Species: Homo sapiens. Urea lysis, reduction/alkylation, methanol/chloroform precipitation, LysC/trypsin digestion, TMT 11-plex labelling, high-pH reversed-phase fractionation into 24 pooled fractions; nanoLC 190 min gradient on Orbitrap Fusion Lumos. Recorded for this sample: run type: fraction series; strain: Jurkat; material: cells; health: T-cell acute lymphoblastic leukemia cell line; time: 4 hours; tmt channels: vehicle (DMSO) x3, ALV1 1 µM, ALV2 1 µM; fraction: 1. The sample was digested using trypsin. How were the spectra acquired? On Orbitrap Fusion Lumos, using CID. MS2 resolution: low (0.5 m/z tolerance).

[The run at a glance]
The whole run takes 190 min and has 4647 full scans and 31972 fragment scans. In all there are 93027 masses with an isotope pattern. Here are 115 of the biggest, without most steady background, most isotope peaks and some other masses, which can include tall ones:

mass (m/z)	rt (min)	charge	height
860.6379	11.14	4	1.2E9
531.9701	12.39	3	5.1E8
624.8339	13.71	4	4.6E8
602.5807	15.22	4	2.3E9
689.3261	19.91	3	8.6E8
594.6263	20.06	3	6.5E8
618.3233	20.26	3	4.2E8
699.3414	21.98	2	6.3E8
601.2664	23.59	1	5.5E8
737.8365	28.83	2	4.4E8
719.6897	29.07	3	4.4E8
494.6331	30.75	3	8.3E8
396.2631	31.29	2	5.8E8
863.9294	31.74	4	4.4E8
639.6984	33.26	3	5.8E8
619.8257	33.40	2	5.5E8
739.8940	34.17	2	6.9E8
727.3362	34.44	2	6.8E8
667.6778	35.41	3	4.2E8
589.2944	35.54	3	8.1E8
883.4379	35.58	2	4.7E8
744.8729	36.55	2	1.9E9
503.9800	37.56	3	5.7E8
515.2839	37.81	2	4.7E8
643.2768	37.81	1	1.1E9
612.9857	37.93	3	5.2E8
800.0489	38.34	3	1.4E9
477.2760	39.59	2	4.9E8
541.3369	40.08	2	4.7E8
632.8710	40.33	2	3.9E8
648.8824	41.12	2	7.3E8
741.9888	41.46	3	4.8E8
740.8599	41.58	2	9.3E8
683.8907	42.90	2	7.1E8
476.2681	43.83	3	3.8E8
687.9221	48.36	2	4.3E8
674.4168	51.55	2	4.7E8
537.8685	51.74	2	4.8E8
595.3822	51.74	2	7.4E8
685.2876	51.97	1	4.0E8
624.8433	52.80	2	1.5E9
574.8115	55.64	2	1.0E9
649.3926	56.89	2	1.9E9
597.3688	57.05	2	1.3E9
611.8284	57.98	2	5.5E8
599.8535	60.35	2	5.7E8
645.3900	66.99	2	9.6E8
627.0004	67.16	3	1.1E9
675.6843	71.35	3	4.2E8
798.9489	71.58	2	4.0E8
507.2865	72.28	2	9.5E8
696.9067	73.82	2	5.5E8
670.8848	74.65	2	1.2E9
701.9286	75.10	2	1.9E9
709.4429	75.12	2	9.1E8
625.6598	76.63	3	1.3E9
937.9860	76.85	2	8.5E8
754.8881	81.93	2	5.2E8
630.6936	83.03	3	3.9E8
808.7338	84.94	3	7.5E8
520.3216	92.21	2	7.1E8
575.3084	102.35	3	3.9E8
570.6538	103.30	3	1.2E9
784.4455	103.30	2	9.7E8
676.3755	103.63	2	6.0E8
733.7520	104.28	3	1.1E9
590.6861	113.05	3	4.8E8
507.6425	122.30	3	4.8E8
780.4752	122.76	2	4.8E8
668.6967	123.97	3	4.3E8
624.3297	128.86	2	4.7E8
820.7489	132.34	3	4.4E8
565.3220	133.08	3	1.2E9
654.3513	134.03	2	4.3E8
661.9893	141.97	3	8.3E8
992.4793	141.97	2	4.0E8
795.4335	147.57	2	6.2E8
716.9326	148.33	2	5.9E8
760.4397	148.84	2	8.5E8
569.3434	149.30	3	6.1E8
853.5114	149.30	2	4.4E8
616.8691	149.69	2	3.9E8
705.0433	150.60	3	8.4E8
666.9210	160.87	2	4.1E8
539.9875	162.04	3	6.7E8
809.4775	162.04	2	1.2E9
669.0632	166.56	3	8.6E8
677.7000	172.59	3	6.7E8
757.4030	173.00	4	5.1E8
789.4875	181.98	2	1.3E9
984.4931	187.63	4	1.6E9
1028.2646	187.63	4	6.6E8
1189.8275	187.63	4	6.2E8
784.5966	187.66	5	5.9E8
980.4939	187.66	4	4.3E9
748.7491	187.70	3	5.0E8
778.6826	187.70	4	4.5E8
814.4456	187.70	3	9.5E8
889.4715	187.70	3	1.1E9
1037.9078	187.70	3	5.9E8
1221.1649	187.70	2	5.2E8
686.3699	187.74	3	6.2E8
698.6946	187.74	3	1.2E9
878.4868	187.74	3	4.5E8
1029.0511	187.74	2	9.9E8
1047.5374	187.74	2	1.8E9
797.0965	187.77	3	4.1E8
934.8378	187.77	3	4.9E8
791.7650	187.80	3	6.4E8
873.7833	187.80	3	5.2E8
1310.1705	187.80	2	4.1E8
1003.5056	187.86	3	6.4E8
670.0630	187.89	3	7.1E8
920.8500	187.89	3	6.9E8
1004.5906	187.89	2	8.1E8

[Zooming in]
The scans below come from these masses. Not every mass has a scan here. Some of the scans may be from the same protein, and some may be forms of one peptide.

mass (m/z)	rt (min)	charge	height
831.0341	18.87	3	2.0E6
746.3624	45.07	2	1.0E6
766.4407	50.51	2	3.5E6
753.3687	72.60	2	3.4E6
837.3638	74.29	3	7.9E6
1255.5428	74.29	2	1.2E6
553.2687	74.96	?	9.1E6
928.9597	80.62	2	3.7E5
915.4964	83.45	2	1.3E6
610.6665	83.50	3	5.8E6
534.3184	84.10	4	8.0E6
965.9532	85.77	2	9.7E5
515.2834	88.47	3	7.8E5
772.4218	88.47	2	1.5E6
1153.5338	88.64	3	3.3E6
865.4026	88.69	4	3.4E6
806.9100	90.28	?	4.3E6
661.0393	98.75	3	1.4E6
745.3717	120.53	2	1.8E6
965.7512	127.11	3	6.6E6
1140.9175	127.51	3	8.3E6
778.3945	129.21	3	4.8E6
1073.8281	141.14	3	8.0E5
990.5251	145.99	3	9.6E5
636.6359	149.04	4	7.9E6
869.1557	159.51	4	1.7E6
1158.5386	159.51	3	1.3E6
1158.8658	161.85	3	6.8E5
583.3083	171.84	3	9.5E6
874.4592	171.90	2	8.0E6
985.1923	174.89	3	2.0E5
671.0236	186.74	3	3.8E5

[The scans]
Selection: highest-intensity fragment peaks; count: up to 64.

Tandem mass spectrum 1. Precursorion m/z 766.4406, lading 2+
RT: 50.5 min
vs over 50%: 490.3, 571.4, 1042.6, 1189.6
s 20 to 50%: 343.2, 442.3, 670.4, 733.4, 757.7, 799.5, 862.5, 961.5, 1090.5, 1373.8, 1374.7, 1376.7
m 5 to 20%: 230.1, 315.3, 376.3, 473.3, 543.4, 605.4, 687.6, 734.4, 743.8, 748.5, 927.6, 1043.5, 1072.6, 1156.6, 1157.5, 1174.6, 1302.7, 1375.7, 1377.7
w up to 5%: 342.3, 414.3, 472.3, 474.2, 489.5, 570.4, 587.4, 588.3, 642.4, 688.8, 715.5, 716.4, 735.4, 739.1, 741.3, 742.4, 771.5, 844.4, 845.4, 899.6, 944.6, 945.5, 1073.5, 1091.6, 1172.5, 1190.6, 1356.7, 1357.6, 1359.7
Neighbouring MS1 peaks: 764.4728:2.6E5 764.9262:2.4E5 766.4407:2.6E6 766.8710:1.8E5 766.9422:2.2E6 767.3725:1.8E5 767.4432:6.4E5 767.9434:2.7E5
Putative peptide: [+229.1629]-IVEVEQDNK[+229.1629] 0.99
Protein: Rho GTPase-activating protein 45 (ARHGAP45, Q92619)
What each peak is: y1 +K[+229.1629] at 376.3, y2 +N at 490.3, y3 +D at 605.4, y4 +Q at 733.4, y5 +E at 862.5, y6 +V at 961.5, y7 +E at 1090.5, y8 +V at 1189.6, b1 +[+229.1629]-I at 343.2, b2 +V at 442.3, b3 +E at 571.4, b4 +V at 670.4, b5 +E at 799.5, b6 +Q at 927.6, b7 +D at 1042.6, b8 +N at 1156.6, y2-17 at 473.3, y3-18 at 587.4, y4-18 at 715.5, y4-17 at 716.4, y5-18 at 844.4, y6-17 at 944.6, y7-18 at 1072.6, y8-17 at 1172.5, a1 at 315.3, a2 at 414.3, a3 at 543.4, a4 at 642.4, a5 at 771.5, a6 at 899.6, precursor-18^2 at 757.7, y2-17 isotope at 474.2, y4 isotope at 734.4, b7 isotope at 1043.5, y7 isotope at 1091.6, b8 isotope at 1157.5, y8 isotope at 1190.6

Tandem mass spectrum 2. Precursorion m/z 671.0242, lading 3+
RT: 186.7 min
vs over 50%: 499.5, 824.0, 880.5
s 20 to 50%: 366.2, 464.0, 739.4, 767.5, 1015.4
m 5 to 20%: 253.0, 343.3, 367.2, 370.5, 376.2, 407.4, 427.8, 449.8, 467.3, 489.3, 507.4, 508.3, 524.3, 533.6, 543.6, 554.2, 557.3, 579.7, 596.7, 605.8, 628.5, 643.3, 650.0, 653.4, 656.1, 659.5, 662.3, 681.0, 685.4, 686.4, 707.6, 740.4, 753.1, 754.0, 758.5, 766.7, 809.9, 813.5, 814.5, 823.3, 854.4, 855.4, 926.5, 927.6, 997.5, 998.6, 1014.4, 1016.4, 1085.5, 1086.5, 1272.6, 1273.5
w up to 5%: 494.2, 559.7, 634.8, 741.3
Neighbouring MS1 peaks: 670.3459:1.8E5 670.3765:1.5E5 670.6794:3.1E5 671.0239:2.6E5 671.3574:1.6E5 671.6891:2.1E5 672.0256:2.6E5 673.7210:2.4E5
Putative peptide: [+229.1629]-IDVQQLAC[+57.0215]DPYLLPH 0.99
Protein: Serine/threonine-protein kinase tousled-like 2 (TLK2, Q86UE8)
What each peak is: y2 +PH at 253.0, y3 +L at 366.2, y6 +PYL at 739.4, y7 +D at 854.4, y7^2 at 427.8, y8 +C[+57.0215] at 1014.4, y9 +A at 1085.5, y9^2 at 543.6, b1 +[+229.1629]-I at 343.3, b3 +DV at 557.3, b4 +Q at 685.4, b5 +Q at 813.5, b5^2 at 407.4, b6 +L at 926.5, b6^2 at 464.0, b7 +A at 997.5, b7^2 at 499.5, b8^2 +C[+57.0215] at 579.7, b9 +D at 1272.6, b12^2 +PYL at 823.3, y3 isotope at 367.2, y6 isotope at 740.4, b5 isotope at 814.5, y7 isotope at 855.4

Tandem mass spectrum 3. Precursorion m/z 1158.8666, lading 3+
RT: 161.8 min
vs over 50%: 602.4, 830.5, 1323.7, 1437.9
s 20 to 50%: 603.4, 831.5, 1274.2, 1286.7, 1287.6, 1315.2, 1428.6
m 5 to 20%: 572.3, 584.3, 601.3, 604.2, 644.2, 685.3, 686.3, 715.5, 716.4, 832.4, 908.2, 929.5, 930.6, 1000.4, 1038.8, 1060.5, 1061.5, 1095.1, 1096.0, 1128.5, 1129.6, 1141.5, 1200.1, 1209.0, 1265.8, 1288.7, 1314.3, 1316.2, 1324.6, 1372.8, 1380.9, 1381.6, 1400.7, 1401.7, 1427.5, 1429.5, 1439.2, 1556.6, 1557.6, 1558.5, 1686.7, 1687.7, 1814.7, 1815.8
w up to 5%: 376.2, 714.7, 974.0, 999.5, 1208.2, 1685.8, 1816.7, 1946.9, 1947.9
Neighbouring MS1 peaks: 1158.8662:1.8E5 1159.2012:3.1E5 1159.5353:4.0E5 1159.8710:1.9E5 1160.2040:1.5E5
Putative peptide: [+229.1629]-AGPGADN[+0.9840]GEEGEIEEEMENPEMVDLPEK[+229.1629] 0.75
Protein: Metastasis-associated protein MTA1 (MTA1, Q13330), if the peptide is right
What each peak is: y1 +K[+229.1629] at 376.2, y3 +PE at 602.4, y4 +L at 715.5, y5 +D at 830.5, y6 +V at 929.5, y7 +M at 1060.5, y9 +PE at 1286.7, y9^2 at 644.2, y10 +N at 1400.7, b9 at 999.5, b10 +E at 1128.5, b13 +GEI at 1427.5, b14 +E at 1556.6, b15 +E at 1685.8, b16 +E at 1814.7, b16^2 at 908.2, b19^2 +MEN at 1095.1, b21^2 +PE at 1208.2, y3-18 at 584.3, b23-18^2 at 1314.3, b24^2 or y22-17^2 at 1380.9, y3 isotope at 603.4, y4 isotope at 716.4, y5 isotope at 831.5, y6 isotope at 930.6

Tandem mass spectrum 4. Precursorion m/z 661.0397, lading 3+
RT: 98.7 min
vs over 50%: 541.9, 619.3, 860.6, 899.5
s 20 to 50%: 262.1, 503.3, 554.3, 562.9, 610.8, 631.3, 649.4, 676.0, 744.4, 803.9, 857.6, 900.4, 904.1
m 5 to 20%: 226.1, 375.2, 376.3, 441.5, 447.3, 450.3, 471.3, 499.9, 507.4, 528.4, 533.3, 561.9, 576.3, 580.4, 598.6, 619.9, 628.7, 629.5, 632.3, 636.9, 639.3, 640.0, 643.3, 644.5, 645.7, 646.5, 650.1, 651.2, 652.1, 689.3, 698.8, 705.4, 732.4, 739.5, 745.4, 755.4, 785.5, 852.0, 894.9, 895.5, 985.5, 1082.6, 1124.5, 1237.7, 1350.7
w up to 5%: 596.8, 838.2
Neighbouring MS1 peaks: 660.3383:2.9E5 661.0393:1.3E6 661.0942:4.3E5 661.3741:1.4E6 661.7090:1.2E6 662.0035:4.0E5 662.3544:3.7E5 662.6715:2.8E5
Putative peptide: [+229.1629]-QLGQENPQLLQQISR 0.99
Protein: UV excision repair protein RAD23 homolog A (RAD23A, P54725)
What each peak is: y2 +SR at 262.1, y3 +I at 375.2, y4 +Q at 503.3, y5 +Q at 631.3, y6 +L at 744.4, y7 +L at 857.6, y8 +Q at 985.5, y9 +P at 1082.6, y9^2 at 541.9, b2 +[+229.1629]-QL at 471.3, b3 +G at 528.4, b5 +QE at 785.5, b6 +N at 899.5, b6^2 at 450.3, b8 +PQ at 1124.5, b8^2 at 562.9, b9 +L at 1237.7, b9^2 at 619.3, b10 +L at 1350.7, b10^2 at 676.0, b13^2 +QQI at 860.6, b14^2 +S at 904.1, b4-17 at 639.3, y5 isotope at 632.3, y6 isotope at 745.4, b6 isotope at 900.4

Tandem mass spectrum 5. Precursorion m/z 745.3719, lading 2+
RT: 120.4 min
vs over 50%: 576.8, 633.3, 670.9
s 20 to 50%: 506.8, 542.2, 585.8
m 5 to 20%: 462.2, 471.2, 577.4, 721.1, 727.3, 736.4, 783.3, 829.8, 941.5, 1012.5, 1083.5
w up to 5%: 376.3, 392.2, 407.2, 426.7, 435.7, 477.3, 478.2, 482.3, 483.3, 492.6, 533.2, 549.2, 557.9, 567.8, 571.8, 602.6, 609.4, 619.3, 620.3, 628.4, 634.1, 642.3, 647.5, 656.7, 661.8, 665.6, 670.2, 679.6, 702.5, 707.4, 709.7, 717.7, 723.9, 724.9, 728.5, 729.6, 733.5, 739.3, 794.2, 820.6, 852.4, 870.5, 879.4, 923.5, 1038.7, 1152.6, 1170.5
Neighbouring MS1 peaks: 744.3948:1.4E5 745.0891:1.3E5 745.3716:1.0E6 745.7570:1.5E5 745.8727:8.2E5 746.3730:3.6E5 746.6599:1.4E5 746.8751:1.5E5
Putative peptide: [+229.1629]-DHGMLSAAASLGM 0.99
Protein: 26S proteasome non-ATPase regulatory subunit 2 (PSMD2, Q13200)
What each peak is: y4 at 407.2, y6 +AA at 549.2, y8 +SA at 707.4, b4 at 670.2, b5 +L at 783.3, b6 +S at 870.5, b7 +A at 941.5, b7^2 at 471.2, b8 +A at 1012.5, b8^2 at 506.8, b9 +A at 1083.5, b9^2 at 542.2, b10 +S at 1170.5, b10^2 at 585.8, b12^2 +LG at 670.9, b6-18 at 852.4, b7-18^2 at 462.2, b10-18 at 1152.6, precursor-18^2 at 736.4

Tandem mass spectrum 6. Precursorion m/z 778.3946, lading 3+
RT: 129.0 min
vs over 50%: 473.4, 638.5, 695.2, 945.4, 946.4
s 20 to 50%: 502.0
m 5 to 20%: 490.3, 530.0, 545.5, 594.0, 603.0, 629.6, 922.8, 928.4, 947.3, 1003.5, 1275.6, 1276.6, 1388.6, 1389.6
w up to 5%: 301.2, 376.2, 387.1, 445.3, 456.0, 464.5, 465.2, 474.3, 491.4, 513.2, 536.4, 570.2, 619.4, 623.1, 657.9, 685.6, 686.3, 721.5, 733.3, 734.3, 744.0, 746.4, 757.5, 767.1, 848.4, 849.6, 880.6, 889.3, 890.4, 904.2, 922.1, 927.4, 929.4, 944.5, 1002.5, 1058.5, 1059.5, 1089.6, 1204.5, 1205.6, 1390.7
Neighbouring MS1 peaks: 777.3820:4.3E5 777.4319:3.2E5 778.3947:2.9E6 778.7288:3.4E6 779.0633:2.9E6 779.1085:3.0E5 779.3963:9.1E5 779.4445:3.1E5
Putative peptide: [+229.1629]-AAASVSAASGSHLSNSFAEPSR 0.85
Protein: Centrosomal protein of 57 kDa (CEP57, Q86XR8)
What each peak is: y13 at 1388.6, y13^2 at 695.2, b1 +[+229.1629]-A at 301.2, b4 +AAS at 530.0, b9 at 945.4, b9^2 at 473.4, b10 +G at 1002.5, b10^2 at 502.0, b11^2 +S at 545.5, y8-18 at 889.3, b9-18 at 927.4, b11-18^2 at 536.4, b9 isotope at 946.4

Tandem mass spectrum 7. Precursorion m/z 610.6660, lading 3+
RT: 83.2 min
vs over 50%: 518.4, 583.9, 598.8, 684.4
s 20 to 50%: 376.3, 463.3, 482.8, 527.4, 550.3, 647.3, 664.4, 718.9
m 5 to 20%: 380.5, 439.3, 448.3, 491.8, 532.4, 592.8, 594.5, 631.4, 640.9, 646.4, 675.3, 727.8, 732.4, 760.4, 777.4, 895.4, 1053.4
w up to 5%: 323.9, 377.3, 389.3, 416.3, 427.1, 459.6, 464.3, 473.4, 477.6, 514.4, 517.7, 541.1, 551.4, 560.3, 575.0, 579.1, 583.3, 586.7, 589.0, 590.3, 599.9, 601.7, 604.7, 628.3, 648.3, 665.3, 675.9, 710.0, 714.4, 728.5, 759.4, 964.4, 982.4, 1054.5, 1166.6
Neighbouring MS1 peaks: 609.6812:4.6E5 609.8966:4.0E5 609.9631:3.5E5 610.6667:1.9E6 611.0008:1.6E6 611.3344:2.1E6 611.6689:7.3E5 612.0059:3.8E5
Putative peptide: [+229.1629]-GAMAATYSALNSSK[+229.1629] 0.99
Protein: Ribosomal protein S6 kinase alpha-1 (RPS6KA1, Q15418)
What each peak is: y1 +K[+229.1629] at 376.3, y2 +S at 463.3, y3 +S at 550.3, y4 +N at 664.4, y5 +L at 777.4, b4 at 560.3, b5 +A at 631.4, b6 +T at 732.4, b7 +Y at 895.4, b7^2 at 448.3, b8 +S at 982.4, b8^2 at 491.8, b9 +A at 1053.4, b9^2 at 527.4, b10 +L at 1166.6, b10^2 at 583.9, b11^2 +N at 640.9, b12^2 +S at 684.4, y4-18 at 646.4, y4-17 at 647.3, y5-18 at 759.4, y5-17 at 760.4, b6-18 at 714.4, b7-18^2 at 439.3, b8-18 at 964.4, b8-18^2 at 482.8, b9-18^2 at 518.4, b12-18^2 at 675.3, b13-18^2 at 718.9, y1 isotope at 377.3, y2 isotope at 464.3, y3 isotope at 551.4, y4-17 isotope at 648.3, y4 isotope at 665.3, b9 isotope at 1054.5

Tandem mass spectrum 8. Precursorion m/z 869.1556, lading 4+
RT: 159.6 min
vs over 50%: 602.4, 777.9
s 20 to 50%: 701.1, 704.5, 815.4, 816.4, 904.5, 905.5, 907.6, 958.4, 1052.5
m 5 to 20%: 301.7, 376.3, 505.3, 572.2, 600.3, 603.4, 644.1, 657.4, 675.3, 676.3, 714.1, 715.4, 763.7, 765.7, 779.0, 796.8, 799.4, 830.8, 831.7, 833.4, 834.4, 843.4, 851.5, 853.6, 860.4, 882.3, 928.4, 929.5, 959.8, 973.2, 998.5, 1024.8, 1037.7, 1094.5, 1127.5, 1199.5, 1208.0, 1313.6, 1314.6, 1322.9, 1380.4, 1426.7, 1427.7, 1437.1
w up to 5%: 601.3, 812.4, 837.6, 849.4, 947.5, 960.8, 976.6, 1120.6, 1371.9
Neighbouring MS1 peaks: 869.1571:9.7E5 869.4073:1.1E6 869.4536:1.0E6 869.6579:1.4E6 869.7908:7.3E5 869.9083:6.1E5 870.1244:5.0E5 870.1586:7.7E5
Putative peptide: [+229.1629]-AGPGADNGEEGEIEEEMENPEMVDLPEK[+229.1629] 0.99
Protein: Metastasis-associated protein MTA1 (MTA1, Q13330)
What each peak is: y1 +K[+229.1629] at 376.3, y2 +E at 505.3, y3 +P at 602.4, y3^2 at 301.7, y4 +L at 715.4, y9^2 at 644.1, y10^2 +N at 701.1, y11^2 +E at 765.7, y14^2 +EEM at 959.8, y15^2 +E at 1024.8, b9 at 998.5, b10 +E at 1127.5, b12 +GE at 1313.6, b12^2 at 657.4, b13 +I at 1426.7, b13^2 at 714.1, b14^2 +E at 777.9, b16^2 +EE at 907.6, b17^2 +M at 973.2, b18^2 +E at 1037.7, b19^2 +N at 1094.5, b24^2 at 1380.4, b8-18 at 851.5, y5 or y12^2 at 830.8, b23^2 or y21-18^2 at 1322.9, b25^2 or y23-18^2 at 1437.1, y3 isotope at 603.4, b12 isotope at 1314.6

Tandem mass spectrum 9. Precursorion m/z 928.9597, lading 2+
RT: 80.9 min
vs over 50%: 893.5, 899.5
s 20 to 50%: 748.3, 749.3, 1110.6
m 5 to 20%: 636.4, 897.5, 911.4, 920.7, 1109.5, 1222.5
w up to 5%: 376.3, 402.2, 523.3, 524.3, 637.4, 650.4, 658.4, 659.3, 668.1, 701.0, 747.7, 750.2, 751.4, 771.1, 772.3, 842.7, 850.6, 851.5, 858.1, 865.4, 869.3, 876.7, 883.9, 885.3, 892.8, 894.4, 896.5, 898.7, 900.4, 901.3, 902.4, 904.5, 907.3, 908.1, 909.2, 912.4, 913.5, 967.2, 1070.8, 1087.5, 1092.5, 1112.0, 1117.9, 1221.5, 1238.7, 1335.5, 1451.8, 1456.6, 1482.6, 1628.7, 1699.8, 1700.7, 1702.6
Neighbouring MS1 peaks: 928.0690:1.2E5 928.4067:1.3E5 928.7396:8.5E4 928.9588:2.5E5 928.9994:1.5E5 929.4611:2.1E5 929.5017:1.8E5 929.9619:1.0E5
Putative peptide: [+229.1629]-GDSSGDPC[+57.0215]TDLFK[+229.1629] 0.90
Protein: TP53-regulated inhibitor of apoptosis 1 (TRIAP1, O43715)
What each peak is: y1 +K[+229.1629] at 376.3, y2 +F at 523.3, y3 +L at 636.4, y7 at 1109.5, b2 +[+229.1629]-GD at 402.2, b6 at 748.3, b10 at 1221.5, b6 isotope at 749.3

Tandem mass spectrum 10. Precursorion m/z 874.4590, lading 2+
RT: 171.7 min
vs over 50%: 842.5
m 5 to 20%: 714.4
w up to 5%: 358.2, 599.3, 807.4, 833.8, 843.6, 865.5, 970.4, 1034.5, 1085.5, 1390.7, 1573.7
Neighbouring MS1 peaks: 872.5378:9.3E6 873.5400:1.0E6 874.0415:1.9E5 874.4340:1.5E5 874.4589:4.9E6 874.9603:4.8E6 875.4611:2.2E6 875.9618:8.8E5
Putative peptide: [+229.1629]-QLQDELEM[+15.9949]LVER 0.90
Protein: 26S proteasome non-ATPase regulatory subunit 2 (PSMD2, Q13200)
What each peak is: y8 at 1034.5, b1 +[+229.1629]-Q at 358.2, b3 +LQ at 599.3, b4 +D at 714.4, b7 +ELE at 1085.5, b11 at 1573.7, precursor-18^2 at 865.5

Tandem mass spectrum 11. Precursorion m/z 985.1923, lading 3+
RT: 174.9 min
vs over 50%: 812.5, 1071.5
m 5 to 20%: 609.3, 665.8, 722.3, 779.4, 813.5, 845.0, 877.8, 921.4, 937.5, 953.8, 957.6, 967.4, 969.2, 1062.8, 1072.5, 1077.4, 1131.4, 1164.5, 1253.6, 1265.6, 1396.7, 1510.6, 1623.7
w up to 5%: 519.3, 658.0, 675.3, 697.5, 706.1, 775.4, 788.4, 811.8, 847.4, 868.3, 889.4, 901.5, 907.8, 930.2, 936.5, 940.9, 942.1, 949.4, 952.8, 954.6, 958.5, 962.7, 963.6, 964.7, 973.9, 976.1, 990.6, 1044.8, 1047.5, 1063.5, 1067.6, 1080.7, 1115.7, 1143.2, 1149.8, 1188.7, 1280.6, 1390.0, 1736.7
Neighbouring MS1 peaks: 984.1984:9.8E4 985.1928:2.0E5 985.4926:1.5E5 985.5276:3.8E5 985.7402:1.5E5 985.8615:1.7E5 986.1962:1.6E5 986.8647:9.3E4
Putative peptide: [+229.1629]-LLLQDPGNHLINMTSSTTLNLSADR 0.99
Protein: Ubiquitin conjugation factor E4 A (UBE4A, Q14139)
What each peak is: y6 at 675.3, y7 +L at 788.4, y8 +T at 889.4, y9 +T at 990.6, y10 +S at 1077.4, y11 +S at 1164.5, y12 +T at 1265.6, y13 +M at 1396.7, y14 +N at 1510.6, y15 +I at 1623.7, y17^2 +HL at 937.5, y20^2 +PGN at 1071.5, b4 at 697.5, b8 at 1080.7, b9^2 +H at 609.3, b10^2 +L at 665.8, b11^2 +I at 722.3, b12^2 +N at 779.4, b13^2 +M at 845.0, b21^2 at 1253.6, b8-17 at 1063.5, y15^2 or b5 at 812.5, y20-18^2 or y20-17^2 at 1062.8

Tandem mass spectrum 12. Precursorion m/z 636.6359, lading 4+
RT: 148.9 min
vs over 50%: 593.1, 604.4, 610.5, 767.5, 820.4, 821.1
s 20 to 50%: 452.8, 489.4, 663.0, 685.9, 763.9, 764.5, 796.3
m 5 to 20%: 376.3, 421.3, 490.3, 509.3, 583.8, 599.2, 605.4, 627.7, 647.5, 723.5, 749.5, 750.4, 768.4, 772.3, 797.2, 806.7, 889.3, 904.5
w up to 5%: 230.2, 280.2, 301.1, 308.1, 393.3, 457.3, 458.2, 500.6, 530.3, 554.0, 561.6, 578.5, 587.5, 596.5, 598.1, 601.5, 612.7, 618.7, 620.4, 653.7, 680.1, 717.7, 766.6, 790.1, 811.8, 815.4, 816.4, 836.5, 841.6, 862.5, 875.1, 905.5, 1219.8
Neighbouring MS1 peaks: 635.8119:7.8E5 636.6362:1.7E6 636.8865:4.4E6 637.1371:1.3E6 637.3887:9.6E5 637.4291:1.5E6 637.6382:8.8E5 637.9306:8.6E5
Putative peptide: [+229.1629]-YLNEIK[+229.1629]PPIIHYDLK[+229.1629] 0.99
Protein: Serine/threonine-protein kinase tousled-like 2 (TLK2, Q86UE8) (or a close relative)
What each peak is: y1 +K[+229.1629] at 376.3, y2 +L at 489.4, y3 +D at 604.4, y4 +Y at 767.5, y5 +H at 904.5, y5^2 at 452.8, y6^2 +I at 509.3, y9^2 +PPI at 663.0, y10^2 +K[+229.1629] at 841.6, y11^3 +I at 599.2, b1 +[+229.1629]-Y at 393.3, b3 +LN at 620.4, b5 +EI at 862.5, b6 +K[+229.1629] at 1219.8, b6^2 at 610.5, b9^2 +PPI at 763.9, b10^2 +I at 820.4, b11^3 +H at 593.1, b13^3 +YD at 685.9, b14^3 +L at 723.5, b4 or y4-18 at 749.5, b11^2 or y11-18^2 at 889.3, y2 isotope at 490.3, y4 isotope at 768.4, y5 isotope at 905.5

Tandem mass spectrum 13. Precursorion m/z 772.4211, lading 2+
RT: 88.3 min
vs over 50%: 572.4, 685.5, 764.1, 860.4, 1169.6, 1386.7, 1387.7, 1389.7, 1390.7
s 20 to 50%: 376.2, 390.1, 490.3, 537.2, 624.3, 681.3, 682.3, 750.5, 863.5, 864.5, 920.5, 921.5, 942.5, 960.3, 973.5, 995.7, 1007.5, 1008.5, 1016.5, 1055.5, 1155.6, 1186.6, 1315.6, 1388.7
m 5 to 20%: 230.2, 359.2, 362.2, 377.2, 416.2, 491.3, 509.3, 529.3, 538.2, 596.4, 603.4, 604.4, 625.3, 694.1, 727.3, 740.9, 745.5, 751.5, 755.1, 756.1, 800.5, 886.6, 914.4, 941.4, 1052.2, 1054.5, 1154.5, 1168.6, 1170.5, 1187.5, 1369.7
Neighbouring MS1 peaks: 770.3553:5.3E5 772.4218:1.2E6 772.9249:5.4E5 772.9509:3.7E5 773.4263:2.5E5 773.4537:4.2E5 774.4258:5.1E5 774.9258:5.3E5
Putative peptide: [+229.1629]-C[+57.0215]FSGPYLNK[+229.1629] 0.99
Protein: Scm-like with four MBT domains protein 1 (SFMBT1, Q9UHJ3) (or a close relative)
What each peak is: y1 +K[+229.1629] at 376.2, y2 +N at 490.3, y3 +L at 603.4, y5 +PY at 863.5, y6 +G at 920.5, y7 +S at 1007.5, y8 +F at 1154.5, b1 +[+229.1629]-C[+57.0215] at 390.1, b2 +F at 537.2, b3 +S at 624.3, b4 +G at 681.3, b6 +PY at 941.4, b7 +L at 1054.5, b8 +N at 1168.6, y1-17 at 359.2, a1 at 362.2, a2 at 509.3, a3 at 596.4, y1 isotope at 377.2, y2 isotope at 491.3, b2 isotope at 538.2, b3 isotope at 625.3

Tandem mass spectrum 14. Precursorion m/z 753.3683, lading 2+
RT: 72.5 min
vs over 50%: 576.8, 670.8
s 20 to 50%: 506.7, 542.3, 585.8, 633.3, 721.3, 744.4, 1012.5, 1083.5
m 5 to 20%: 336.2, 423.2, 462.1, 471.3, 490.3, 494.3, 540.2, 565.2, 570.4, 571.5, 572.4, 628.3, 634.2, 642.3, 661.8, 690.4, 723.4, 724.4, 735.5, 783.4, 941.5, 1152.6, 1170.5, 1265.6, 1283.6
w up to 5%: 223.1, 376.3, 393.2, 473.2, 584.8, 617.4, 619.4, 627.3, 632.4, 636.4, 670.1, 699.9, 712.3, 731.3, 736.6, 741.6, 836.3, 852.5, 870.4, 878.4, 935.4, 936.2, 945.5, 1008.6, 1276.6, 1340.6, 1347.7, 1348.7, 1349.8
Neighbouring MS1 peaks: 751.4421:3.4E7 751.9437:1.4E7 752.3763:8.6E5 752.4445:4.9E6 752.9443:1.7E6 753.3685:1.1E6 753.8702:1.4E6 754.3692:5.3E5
Against scan 5, the neutral mass is about 15.99 Da heavier. The peaks in common include that scan's b7, b8, b8^2, b9, b9^2, b10, b10^2 and b12^2. Moved by the same mass: scan 5's y4 to 423.2, y6 to 565.2, y8 to 723.4.
Putative peptide: [+229.1629]-DHGMLSAAASLGM[+15.9949] 0.99
Protein: 26S proteasome non-ATPase regulatory subunit 2 (PSMD2, Q13200)
What each peak is: y2 +GM[+15.9949] at 223.1, y3 +L at 336.2, y4 +S at 423.2, y5 +A at 494.3, y6 +A at 565.2, y7 +A at 636.4, y8 +S at 723.4, y9 +L at 836.3, b5 at 783.4, b6 +S at 870.4, b7 +A at 941.5, b8 +A at 1012.5, b8^2 at 506.7, b9 +A at 1083.5, b9^2 at 542.3, b10 +S at 1170.5, b10^2 at 585.8, b11 +L at 1283.6, b12 +G at 1340.6, b12^2 at 670.8, b6-18 at 852.5, b10-18 at 1152.6, b10-18^2 at 576.8, b11-18 at 1265.6, b11-18^2 at 633.3, a4 at 642.3, precursor-18^2 at 744.4

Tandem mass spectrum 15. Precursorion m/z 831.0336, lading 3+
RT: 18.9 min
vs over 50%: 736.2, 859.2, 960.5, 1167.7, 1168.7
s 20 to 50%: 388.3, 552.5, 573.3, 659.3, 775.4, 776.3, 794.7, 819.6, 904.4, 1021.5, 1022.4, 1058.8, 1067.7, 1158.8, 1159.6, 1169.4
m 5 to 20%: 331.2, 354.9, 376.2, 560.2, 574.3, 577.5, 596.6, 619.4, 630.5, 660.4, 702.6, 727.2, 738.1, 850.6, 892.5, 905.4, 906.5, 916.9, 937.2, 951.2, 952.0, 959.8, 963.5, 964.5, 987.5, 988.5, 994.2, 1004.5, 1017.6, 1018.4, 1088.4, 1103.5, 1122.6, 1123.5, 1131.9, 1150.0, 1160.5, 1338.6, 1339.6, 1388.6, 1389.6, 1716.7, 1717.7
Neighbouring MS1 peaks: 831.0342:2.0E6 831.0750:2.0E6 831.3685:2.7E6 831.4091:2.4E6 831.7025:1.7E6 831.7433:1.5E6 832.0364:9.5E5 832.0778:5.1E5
Putative peptide: [+229.1629]-ENSVC[+57.0215]SDTSESSAAEFDDRR 0.99
Protein: Unconventional prefoldin RPB5 interactor 1 (URI1, O94763)
What each peak is: y2 +RR at 331.2, y5^2 +FDD at 354.9, y10^2 at 577.5, y13^2 +TSE at 736.2, y16^2 +C[+57.0215]SD at 916.9, b3 +[+229.1629]-ENS at 560.2, b4 +V at 659.3, b7 +C[+57.0215]SD at 1021.5, b8 +T at 1122.6, b10 +SE at 1338.6, b15^2 at 892.5, b19^2 at 1158.8, b7-17 at 1004.5, b19-18^2 at 1150.0, b7 isotope at 1022.4, b8 isotope at 1123.5, b10 isotope at 1339.6

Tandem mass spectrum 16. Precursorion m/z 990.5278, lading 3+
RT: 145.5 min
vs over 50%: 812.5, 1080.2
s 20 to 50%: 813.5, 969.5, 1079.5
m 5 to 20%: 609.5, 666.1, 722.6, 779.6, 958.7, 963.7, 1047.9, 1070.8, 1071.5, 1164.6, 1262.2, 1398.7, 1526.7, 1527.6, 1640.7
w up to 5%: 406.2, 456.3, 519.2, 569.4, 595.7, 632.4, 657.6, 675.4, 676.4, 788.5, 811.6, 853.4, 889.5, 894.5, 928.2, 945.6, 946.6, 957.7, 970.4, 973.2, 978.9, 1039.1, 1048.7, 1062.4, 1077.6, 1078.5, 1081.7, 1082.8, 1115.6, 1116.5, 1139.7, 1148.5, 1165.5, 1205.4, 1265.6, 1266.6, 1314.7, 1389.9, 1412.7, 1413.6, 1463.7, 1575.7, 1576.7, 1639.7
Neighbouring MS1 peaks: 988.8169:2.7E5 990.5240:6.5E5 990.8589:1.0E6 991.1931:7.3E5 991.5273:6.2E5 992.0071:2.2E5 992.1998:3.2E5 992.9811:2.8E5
Relative to scan 11, this peptide measures about 16.01 Da heavier. Recurring here: that scan's b11^2, b12^2, y6, y7, y8, y10, y11 and y12. Shifted by that mass, divided by the ion's charge: that scan's y13 to 1412.7, y14 to 1526.7, y15 to 1639.7, y17^2 to 945.6, y20^2 to 1079.5.
Putative peptide: [+229.1629]-LLLQDPGNHLINM[+15.9949]TSSTTLNLSADR 0.99
Protein: Ubiquitin conjugation factor E4 A (UBE4A, Q14139)
What each peak is: y6 at 675.4, y7 +L at 788.5, y8 +T at 889.5, y10 +ST at 1077.6, y11 +S at 1164.6, y12 +T at 1265.6, y13 +M[+15.9949] at 1412.7, y14 +N at 1526.7, y15 +I at 1639.7, y17^2 +HL at 945.6, y20^2 +PGN at 1079.5, b2 +[+229.1629]-LL at 456.3, b3 +L at 569.4, b5 +QD at 812.5, b9^2 at 609.5, b10^2 +L at 666.1, b11^2 +I at 722.6, b12^2 +N at 779.6, b14-18^2 at 894.5, y20-18^2 or y20-17^2 at 1070.8, y6 isotope at 676.4, b5 isotope at 813.5, y11 isotope at 1165.5, y12 isotope at 1266.6, y13 isotope at 1413.6, y14 isotope at 1527.6

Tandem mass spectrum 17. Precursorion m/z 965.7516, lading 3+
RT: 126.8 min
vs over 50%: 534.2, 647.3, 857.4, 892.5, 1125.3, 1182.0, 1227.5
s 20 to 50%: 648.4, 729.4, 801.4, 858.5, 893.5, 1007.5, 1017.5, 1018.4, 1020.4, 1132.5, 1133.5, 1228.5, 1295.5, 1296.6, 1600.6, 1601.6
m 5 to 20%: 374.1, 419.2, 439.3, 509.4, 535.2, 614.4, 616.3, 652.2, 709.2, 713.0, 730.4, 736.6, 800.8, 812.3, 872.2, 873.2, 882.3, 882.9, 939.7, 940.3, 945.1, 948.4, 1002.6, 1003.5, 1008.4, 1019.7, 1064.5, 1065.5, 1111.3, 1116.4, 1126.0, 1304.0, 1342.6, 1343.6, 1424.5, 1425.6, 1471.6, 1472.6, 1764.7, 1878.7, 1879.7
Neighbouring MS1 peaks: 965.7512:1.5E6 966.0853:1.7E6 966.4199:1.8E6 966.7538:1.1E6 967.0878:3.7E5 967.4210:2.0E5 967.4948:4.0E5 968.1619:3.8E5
Putative peptide: [+229.1629]-EEQLYDGYDEEYDC[+57.0215]PILDEDR 0.99
Protein: Adenylate kinase isoenzyme 6 (AK6, Q9Y3D8)
What each peak is: y3 +EDR at 419.2, y4 +D at 534.2, y5 +L at 647.3, y7 +PI at 857.4, y8 +C[+57.0215] at 1017.5, y8^2 at 509.4, y9 +D at 1132.5, y10 +Y at 1295.5, y11 +E at 1424.5, y11^2 at 713.0, y15^2 at 945.1, y16^2 +D at 1002.6, b3 +[+229.1629]-EEQ at 616.3, b4 +L at 729.4, b5 +Y at 892.5, b6 +D at 1007.5, b7 +G at 1064.5, b8 +Y at 1227.5, b8^2 at 614.4, b9 +D at 1342.6, b10 +E at 1471.6, b10^2 at 736.6, b11 +E at 1600.6, b11^2 at 800.8, b12^2 +Y at 882.3, b13 +D at 1878.7, b13^2 at 940.3, b14^2 +C[+57.0215] at 1019.7, b16^2 +PI at 1125.3, b17^2 +L at 1182.0, b19^2 +DE at 1304.0, y4 isotope at 535.2, b4 isotope at 730.4, y7 isotope at 858.5, b5 isotope at 893.5, b6 isotope at 1008.4, y8 isotope at 1018.4, b7 isotope at 1065.5, y9 isotope at 1133.5, b8 isotope at 1228.5, y10 isotope at 1296.6, b9 isotope at 1343.6, b10 isotope at 1472.6

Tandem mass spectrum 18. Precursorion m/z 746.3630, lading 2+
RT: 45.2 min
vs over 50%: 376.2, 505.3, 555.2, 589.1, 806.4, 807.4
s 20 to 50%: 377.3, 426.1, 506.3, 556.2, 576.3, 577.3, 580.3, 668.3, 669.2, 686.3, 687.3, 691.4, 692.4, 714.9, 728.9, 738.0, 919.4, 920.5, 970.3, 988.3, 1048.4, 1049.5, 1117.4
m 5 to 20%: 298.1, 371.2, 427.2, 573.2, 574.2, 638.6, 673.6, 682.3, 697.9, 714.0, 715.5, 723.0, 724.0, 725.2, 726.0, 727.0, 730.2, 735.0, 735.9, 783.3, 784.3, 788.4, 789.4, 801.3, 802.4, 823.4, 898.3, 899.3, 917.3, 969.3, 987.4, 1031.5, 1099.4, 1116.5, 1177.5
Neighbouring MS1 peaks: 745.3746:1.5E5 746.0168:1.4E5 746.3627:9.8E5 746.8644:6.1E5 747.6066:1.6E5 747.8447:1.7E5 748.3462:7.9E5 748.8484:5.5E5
Putative peptide: EWQELDDAEK[+229.1629] 0.99
Protein: 26S proteasome non-ATPase regulatory subunit 2 (PSMD2, Q13200)
What each peak is: y1 +K[+229.1629] at 376.2, y2 +E at 505.3, y3 +A at 576.3, y4 +D at 691.4, y5 +D at 806.4, y6 +L at 919.4, y7 +E at 1048.4, y8^2 +Q at 589.1, b4 at 573.2, b5 +L at 686.3, b6 +D at 801.3, b8 +DA at 987.4, b9 +E at 1116.5, y5-18 at 788.4, y7-17 at 1031.5, b2-18 at 298.1, b3-18 at 426.1, b4-18 at 555.2, b5-18 at 668.3, b6-18 at 783.3, b6-17 at 784.3, b7-18 at 898.3, b7-17 at 899.3, b8-18 at 969.3, b8-17 at 970.3, b9-17 at 1099.4, y1 isotope at 377.3

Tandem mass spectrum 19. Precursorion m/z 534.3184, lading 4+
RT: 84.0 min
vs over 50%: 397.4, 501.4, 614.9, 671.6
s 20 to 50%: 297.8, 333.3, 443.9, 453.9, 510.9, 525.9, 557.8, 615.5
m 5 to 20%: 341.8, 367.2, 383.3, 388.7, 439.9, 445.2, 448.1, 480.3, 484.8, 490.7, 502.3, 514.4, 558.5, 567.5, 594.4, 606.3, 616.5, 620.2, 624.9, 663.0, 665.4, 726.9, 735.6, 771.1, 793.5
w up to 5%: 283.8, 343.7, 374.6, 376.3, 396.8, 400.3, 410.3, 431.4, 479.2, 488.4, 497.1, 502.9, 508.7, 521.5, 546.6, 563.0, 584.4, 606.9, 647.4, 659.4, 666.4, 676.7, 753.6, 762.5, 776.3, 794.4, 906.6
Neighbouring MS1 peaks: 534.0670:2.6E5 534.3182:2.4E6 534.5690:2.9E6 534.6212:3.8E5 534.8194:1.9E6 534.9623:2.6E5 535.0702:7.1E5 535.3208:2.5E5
Putative peptide: [+229.1629]-HINAQLNLDSLRPGK[+229.1629] 0.99
Protein: Rotatin (RTTN, Q86VV8)
What each peak is: y1 +K[+229.1629] at 376.3, y6^2 at 443.9, y7^2 +D at 501.4, y8^2 +L at 557.8, y9^2 +N at 614.9, y10^2 +L at 671.6, y11^2 +Q at 735.6, y12^2 +A at 771.1, b1 +[+229.1629]-H at 367.2, b2 +I at 480.3, b3 +N at 594.4, b3^2 at 297.8, b4 +A at 665.4, b4^2 at 333.3, b5 +Q at 793.5, b5^2 at 397.4, b6 +L at 906.6, b6^2 at 453.9, b7^2 +N at 510.9, b8^2 +L at 567.5, b9^2 +D at 624.9, b4-18 at 647.4, b4 isotope at 666.4, b5 isotope at 794.4

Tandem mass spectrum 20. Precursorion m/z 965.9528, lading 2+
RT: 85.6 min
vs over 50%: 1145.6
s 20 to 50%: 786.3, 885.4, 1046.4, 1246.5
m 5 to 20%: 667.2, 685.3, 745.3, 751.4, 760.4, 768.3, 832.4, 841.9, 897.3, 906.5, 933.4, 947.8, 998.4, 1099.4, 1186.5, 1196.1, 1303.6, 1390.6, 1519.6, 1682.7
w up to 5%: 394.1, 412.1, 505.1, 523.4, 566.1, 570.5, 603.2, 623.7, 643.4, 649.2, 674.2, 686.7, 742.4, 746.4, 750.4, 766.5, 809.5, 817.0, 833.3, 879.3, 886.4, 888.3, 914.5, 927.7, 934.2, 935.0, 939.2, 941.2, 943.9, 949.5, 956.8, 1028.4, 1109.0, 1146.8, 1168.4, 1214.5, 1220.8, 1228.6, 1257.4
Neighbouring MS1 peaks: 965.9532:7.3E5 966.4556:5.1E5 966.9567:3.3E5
Putative peptide: [+229.1629]-EEDAASTLVTGSEYET 0.99
Protein: UV excision repair protein RAD23 homolog A (RAD23A, P54725)
What each peak is: y3 +YET at 412.1, y6 +GSE at 685.3, y7 +T at 786.3, y8 +V at 885.4, y9 +L at 998.4, y10 +T at 1099.4, y11 +S at 1186.5, y12 +A at 1257.4, b3 +[+229.1629]-EED at 603.2, b4 +A at 674.2, b5 +A at 745.3, b6 +S at 832.4, b7 +T at 933.4, b8 +L at 1046.4, b9 +V at 1145.6, b10 +T at 1246.5, b11 +G at 1303.6, b12 +S at 1390.6, b13 +E at 1519.6, b14 +Y at 1682.7, y3-18 at 394.1, y6-18 at 667.2, y7-18 at 768.3, b8-18 at 1028.4, b10-18 at 1228.6, precursor-18^2 at 956.8, b5 isotope at 746.4, b6 isotope at 833.3, y8 isotope at 886.4, b7 isotope at 934.2, b9 isotope at 1146.8

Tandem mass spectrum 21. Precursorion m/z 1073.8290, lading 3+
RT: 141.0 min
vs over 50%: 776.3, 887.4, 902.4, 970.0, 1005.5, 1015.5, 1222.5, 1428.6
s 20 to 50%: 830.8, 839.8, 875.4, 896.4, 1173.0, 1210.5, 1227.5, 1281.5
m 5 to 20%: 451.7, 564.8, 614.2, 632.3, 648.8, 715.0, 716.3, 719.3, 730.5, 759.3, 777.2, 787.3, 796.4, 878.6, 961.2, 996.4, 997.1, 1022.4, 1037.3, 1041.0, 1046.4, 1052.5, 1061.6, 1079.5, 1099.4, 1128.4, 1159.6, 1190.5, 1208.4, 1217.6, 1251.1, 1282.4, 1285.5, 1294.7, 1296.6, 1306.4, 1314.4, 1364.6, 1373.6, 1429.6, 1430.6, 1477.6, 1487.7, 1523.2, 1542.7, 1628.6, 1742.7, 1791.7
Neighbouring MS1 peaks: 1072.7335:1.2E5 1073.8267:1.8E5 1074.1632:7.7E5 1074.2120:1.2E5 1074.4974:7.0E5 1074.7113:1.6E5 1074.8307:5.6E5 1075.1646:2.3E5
Putative peptide: [+229.1629]-FSHDADPEVSYNSIFAMGM[+15.9949]VGSGTNNAR 0.99
Protein: 26S proteasome non-ATPase regulatory subunit 2 (PSMD2, Q13200)
What each peak is: y6 at 632.3, y7 +S at 719.3, y8 +G at 776.3, y9 +V at 875.4, y10 +M[+15.9949] at 1022.4, y11 +G at 1079.5, y12 +M at 1210.5, y13 +A at 1281.5, y14 +F at 1428.6, y14^2 at 715.0, y16 +SI at 1628.6, y17 +N at 1742.7, y20^2 +VSY at 1046.4, y22^2 +PE at 1159.6, b4 at 716.3, b5 +A at 787.3, b6 +D at 902.4, b6^2 at 451.7, b8 +PE at 1128.4, b8^2 at 564.8, b9 +V at 1227.5, b11 +SY at 1477.6, b12^2 +N at 796.4, b13^2 +S at 839.8, b14 +I at 1791.7, b14^2 at 896.4, b15^2 +F at 970.0, b16^2 +A at 1005.5, b18^2 +MG at 1099.4, b19^2 +M[+15.9949] at 1173.0, b20^2 +V at 1222.5, b21^2 +G at 1251.1, b22^2 +S at 1294.7, b24^2 +GT at 1373.6, b25^2 +N at 1430.6, b26^2 +N at 1487.7, b27^2 +A at 1523.2, b10-18 at 1296.6, b10-18^2 at 648.8, b11-18^2 at 730.5, b14-18^2 at 887.4, b16-18^2 at 996.4, b22-18^2 at 1285.5, b24-18^2 at 1364.6, y8 isotope at 777.2, y13 isotope at 1282.4, y14 isotope at 1429.6

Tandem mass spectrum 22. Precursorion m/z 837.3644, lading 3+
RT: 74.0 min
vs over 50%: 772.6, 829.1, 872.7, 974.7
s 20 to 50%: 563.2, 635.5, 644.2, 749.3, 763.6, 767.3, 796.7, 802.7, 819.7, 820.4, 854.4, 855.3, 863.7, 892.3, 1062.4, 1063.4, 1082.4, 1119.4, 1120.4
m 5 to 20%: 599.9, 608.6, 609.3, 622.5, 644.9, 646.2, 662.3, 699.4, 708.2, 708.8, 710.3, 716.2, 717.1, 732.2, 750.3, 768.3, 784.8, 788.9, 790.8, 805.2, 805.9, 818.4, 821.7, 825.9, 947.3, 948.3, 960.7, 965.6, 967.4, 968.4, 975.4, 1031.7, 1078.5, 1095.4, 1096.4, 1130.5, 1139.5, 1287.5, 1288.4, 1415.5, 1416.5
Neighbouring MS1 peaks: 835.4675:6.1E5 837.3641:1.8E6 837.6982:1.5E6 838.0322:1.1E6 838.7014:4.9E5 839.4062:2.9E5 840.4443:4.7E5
Putative peptide: [+229.1629]-EDGDGDEDGPAQQLSGFNTNQS 0.99
Protein: Rho GTPase-activating protein 45 (ARHGAP45, Q92619)
What each peak is: y5 at 563.2, y6 +F at 710.3, y7 +G at 767.3, y8 +S at 854.4, y9 +L at 967.4, y10 +Q at 1095.4, b4 at 646.2, b6 +GD at 818.4, b7 +E at 947.3, b8 +D at 1062.4, b9 +G at 1119.4, b11 +PA at 1287.5, b11^2 at 644.2, b12 +Q at 1415.5, b12^2 at 708.2, b13^2 +Q at 772.6, b14^2 +L at 829.1, b15^2 +S at 872.7, b17^2 +GF at 974.7, b19^2 +NT at 1082.4, b20^2 +N at 1139.5, y7-18 at 749.3, b12-18^2 at 699.4, y7 isotope at 768.3, b7 isotope at 948.3, b8 isotope at 1063.4, b9 isotope at 1120.4, b11 isotope at 1288.4, b12 isotope at 1416.5

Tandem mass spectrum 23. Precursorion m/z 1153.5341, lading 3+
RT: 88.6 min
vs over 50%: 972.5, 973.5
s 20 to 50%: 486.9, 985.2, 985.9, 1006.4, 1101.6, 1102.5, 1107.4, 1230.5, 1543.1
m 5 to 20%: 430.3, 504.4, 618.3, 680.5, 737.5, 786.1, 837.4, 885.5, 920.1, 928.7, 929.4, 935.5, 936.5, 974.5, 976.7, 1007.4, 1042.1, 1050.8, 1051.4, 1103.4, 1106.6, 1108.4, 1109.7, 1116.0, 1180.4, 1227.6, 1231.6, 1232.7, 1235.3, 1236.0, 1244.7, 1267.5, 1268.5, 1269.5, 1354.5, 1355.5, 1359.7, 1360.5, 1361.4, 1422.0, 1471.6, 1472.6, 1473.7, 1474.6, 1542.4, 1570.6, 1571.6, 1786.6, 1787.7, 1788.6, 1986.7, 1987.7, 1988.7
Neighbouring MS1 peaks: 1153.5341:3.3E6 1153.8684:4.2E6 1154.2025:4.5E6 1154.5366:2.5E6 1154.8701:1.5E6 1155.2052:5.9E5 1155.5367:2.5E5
Putative peptide: [+229.1629]-SISC[+57.0215]EEATC[+57.0215]SDTSESILEEEPQENQK[+229.1629] 0.99
Protein: Unconventional prefoldin RPB5 interactor 1 (URI1, O94763)
What each peak is: y2 +QK[+229.1629] at 504.4, y3 +N at 618.3, y6 +PQE at 972.5, y6^2 at 486.9, y7 +E at 1101.6, y8 +E at 1230.5, y9 +E at 1359.7, y9^2 at 680.5, y10 +L at 1472.6, y12^2 +SI at 837.4, y23^2 at 1471.6, y25^2 +IS at 1571.6, b2 +[+229.1629]-SI at 430.3, b6 at 935.5, b7 +A at 1006.4, b8 +T at 1107.4, b9 +C[+57.0215] at 1267.5, b10 +S at 1354.5, b12 +DT at 1570.6, b14 +SE at 1786.6, b16 +SI at 1986.7, b17^2 +L at 1050.8, b25^2 at 1542.4, b16-18^2 at 985.2, b20-18^2 at 1235.3, b6 isotope at 936.5, y6 isotope at 973.5, b7 isotope at 1007.4, y7 isotope at 1102.5, b8 isotope at 1108.4, y8 isotope at 1231.6, y10 isotope at 1473.7

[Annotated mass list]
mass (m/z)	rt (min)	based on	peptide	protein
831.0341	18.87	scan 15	[+229.1629]-ENSVC[+57.0215]SDTSESSAAEFDDRR	URI1
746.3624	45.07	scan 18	EWQELDDAEK[+229.1629]	PSMD2
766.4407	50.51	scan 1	[+229.1629]-IVEVEQDNK[+229.1629]	ARHGAP45
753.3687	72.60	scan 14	[+229.1629]-DHGMLSAAASLGM[+15.9949]	PSMD2
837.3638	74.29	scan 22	[+229.1629]-EDGDGDEDGPAQQLSGFNTNQS	ARHGAP45
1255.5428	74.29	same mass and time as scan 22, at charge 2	[+229.1629]-EDGDGDEDGPAQQLSGFNTNQS	ARHGAP45
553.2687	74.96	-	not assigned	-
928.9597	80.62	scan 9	[+229.1629]-GDSSGDPC[+57.0215]TDLFK[+229.1629]	TRIAP1
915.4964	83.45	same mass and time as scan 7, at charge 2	[+229.1629]-GAMAATYSALNSSK[+229.1629]	RPS6KA1
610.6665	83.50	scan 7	[+229.1629]-GAMAATYSALNSSK[+229.1629]	RPS6KA1
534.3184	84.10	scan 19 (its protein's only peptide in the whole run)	[+229.1629]-HINAQLNLDSLRPGK[+229.1629]	RTTN (rests on one peptide)
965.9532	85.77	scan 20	[+229.1629]-EEDAASTLVTGSEYET	RAD23A
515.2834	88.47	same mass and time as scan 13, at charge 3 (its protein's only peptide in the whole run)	[+229.1629]-C[+57.0215]FSGPYLNK[+229.1629]	SFMBT1 (or a close relative) (rests on one peptide)
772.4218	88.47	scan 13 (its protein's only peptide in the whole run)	[+229.1629]-C[+57.0215]FSGPYLNK[+229.1629]	SFMBT1 (or a close relative) (rests on one peptide)
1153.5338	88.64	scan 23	[+229.1629]-SISC[+57.0215]EEATC[+57.0215]SDTSESILEEEPQENQK[+229.1629]	URI1
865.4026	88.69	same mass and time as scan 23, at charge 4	[+229.1629]-SISC[+57.0215]EEATC[+57.0215]SDTSESILEEEPQENQK[+229.1629]	URI1
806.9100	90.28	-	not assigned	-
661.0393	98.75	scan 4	[+229.1629]-QLGQENPQLLQQISR	RAD23A
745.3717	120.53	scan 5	[+229.1629]-DHGMLSAAASLGM	PSMD2
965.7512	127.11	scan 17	[+229.1629]-EEQLYDGYDEEYDC[+57.0215]PILDEDR	AK6
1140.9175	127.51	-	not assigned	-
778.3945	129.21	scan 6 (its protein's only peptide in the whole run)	[+229.1629]-AAASVSAASGSHLSNSFAEPSR	CEP57 (rests on one peptide)
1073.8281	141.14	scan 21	[+229.1629]-FSHDADPEVSYNSIFAMGM[+15.9949]VGSGTNNAR	PSMD2
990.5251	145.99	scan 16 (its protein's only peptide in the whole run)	[+229.1629]-LLLQDPGNHLINM[+15.9949]TSSTTLNLSADR	UBE4A (rests on one peptide)
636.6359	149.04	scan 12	[+229.1629]-YLNEIK[+229.1629]PPIIHYDLK[+229.1629]	TLK2 (or a close relative)
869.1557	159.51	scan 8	[+229.1629]-AGPGADNGEEGEIEEEMENPEMVDLPEK[+229.1629]	MTA1
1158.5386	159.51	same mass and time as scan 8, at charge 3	[+229.1629]-AGPGADNGEEGEIEEEMENPEMVDLPEK[+229.1629]	MTA1
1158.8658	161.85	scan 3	[+229.1629]-AGPGADN[+0.9840]GEEGEIEEEMENPEMVDLPEK[+229.1629] (uncertain)	MTA1, if the peptide is right
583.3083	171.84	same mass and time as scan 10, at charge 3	[+229.1629]-QLQDELEM[+15.9949]LVER	PSMD2
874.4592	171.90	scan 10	[+229.1629]-QLQDELEM[+15.9949]LVER	PSMD2
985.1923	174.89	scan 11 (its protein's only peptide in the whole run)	[+229.1629]-LLLQDPGNHLINMTSSTTLNLSADR	UBE4A (rests on one peptide)
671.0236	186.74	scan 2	[+229.1629]-IDVQQLAC[+57.0215]DPYLLPH	TLK2

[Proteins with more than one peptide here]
- Scans 1 and 22: 2 peptides of Rho GTPase-activating protein 45 (ARHGAP45, Q92619). These scans cover residues 916-924 and 1084-1105 of its 1136 residues.
- Scans 2 and 12: 2 peptides of Serine/threonine-protein kinase tousled-like 2 (TLK2, Q86UE8). These scans cover residues 580-594 and 730-744 of its 772 residues. 1 of the peptides could also come from a close relative.
- Scans 4 and 20: 2 peptides of UV excision repair protein RAD23 homolog A (RAD23A, P54725). These scans cover residues 150-165 and 261-275 of its 363 residues.
- Scans 5, 10, 14, 18 and 21: 4 peptides of 26S proteasome non-ATPase regulatory subunit 2 (PSMD2, Q13200). These scans cover residues 51-62, 169-178, 404-416 and 713-740 of its 908 residues.
- Scans 15 and 23: 2 peptides of Unconventional prefoldin RPB5 interactor 1 (URI1, O94763). These scans cover residues 416-435 and 440-465 of its 535 residues.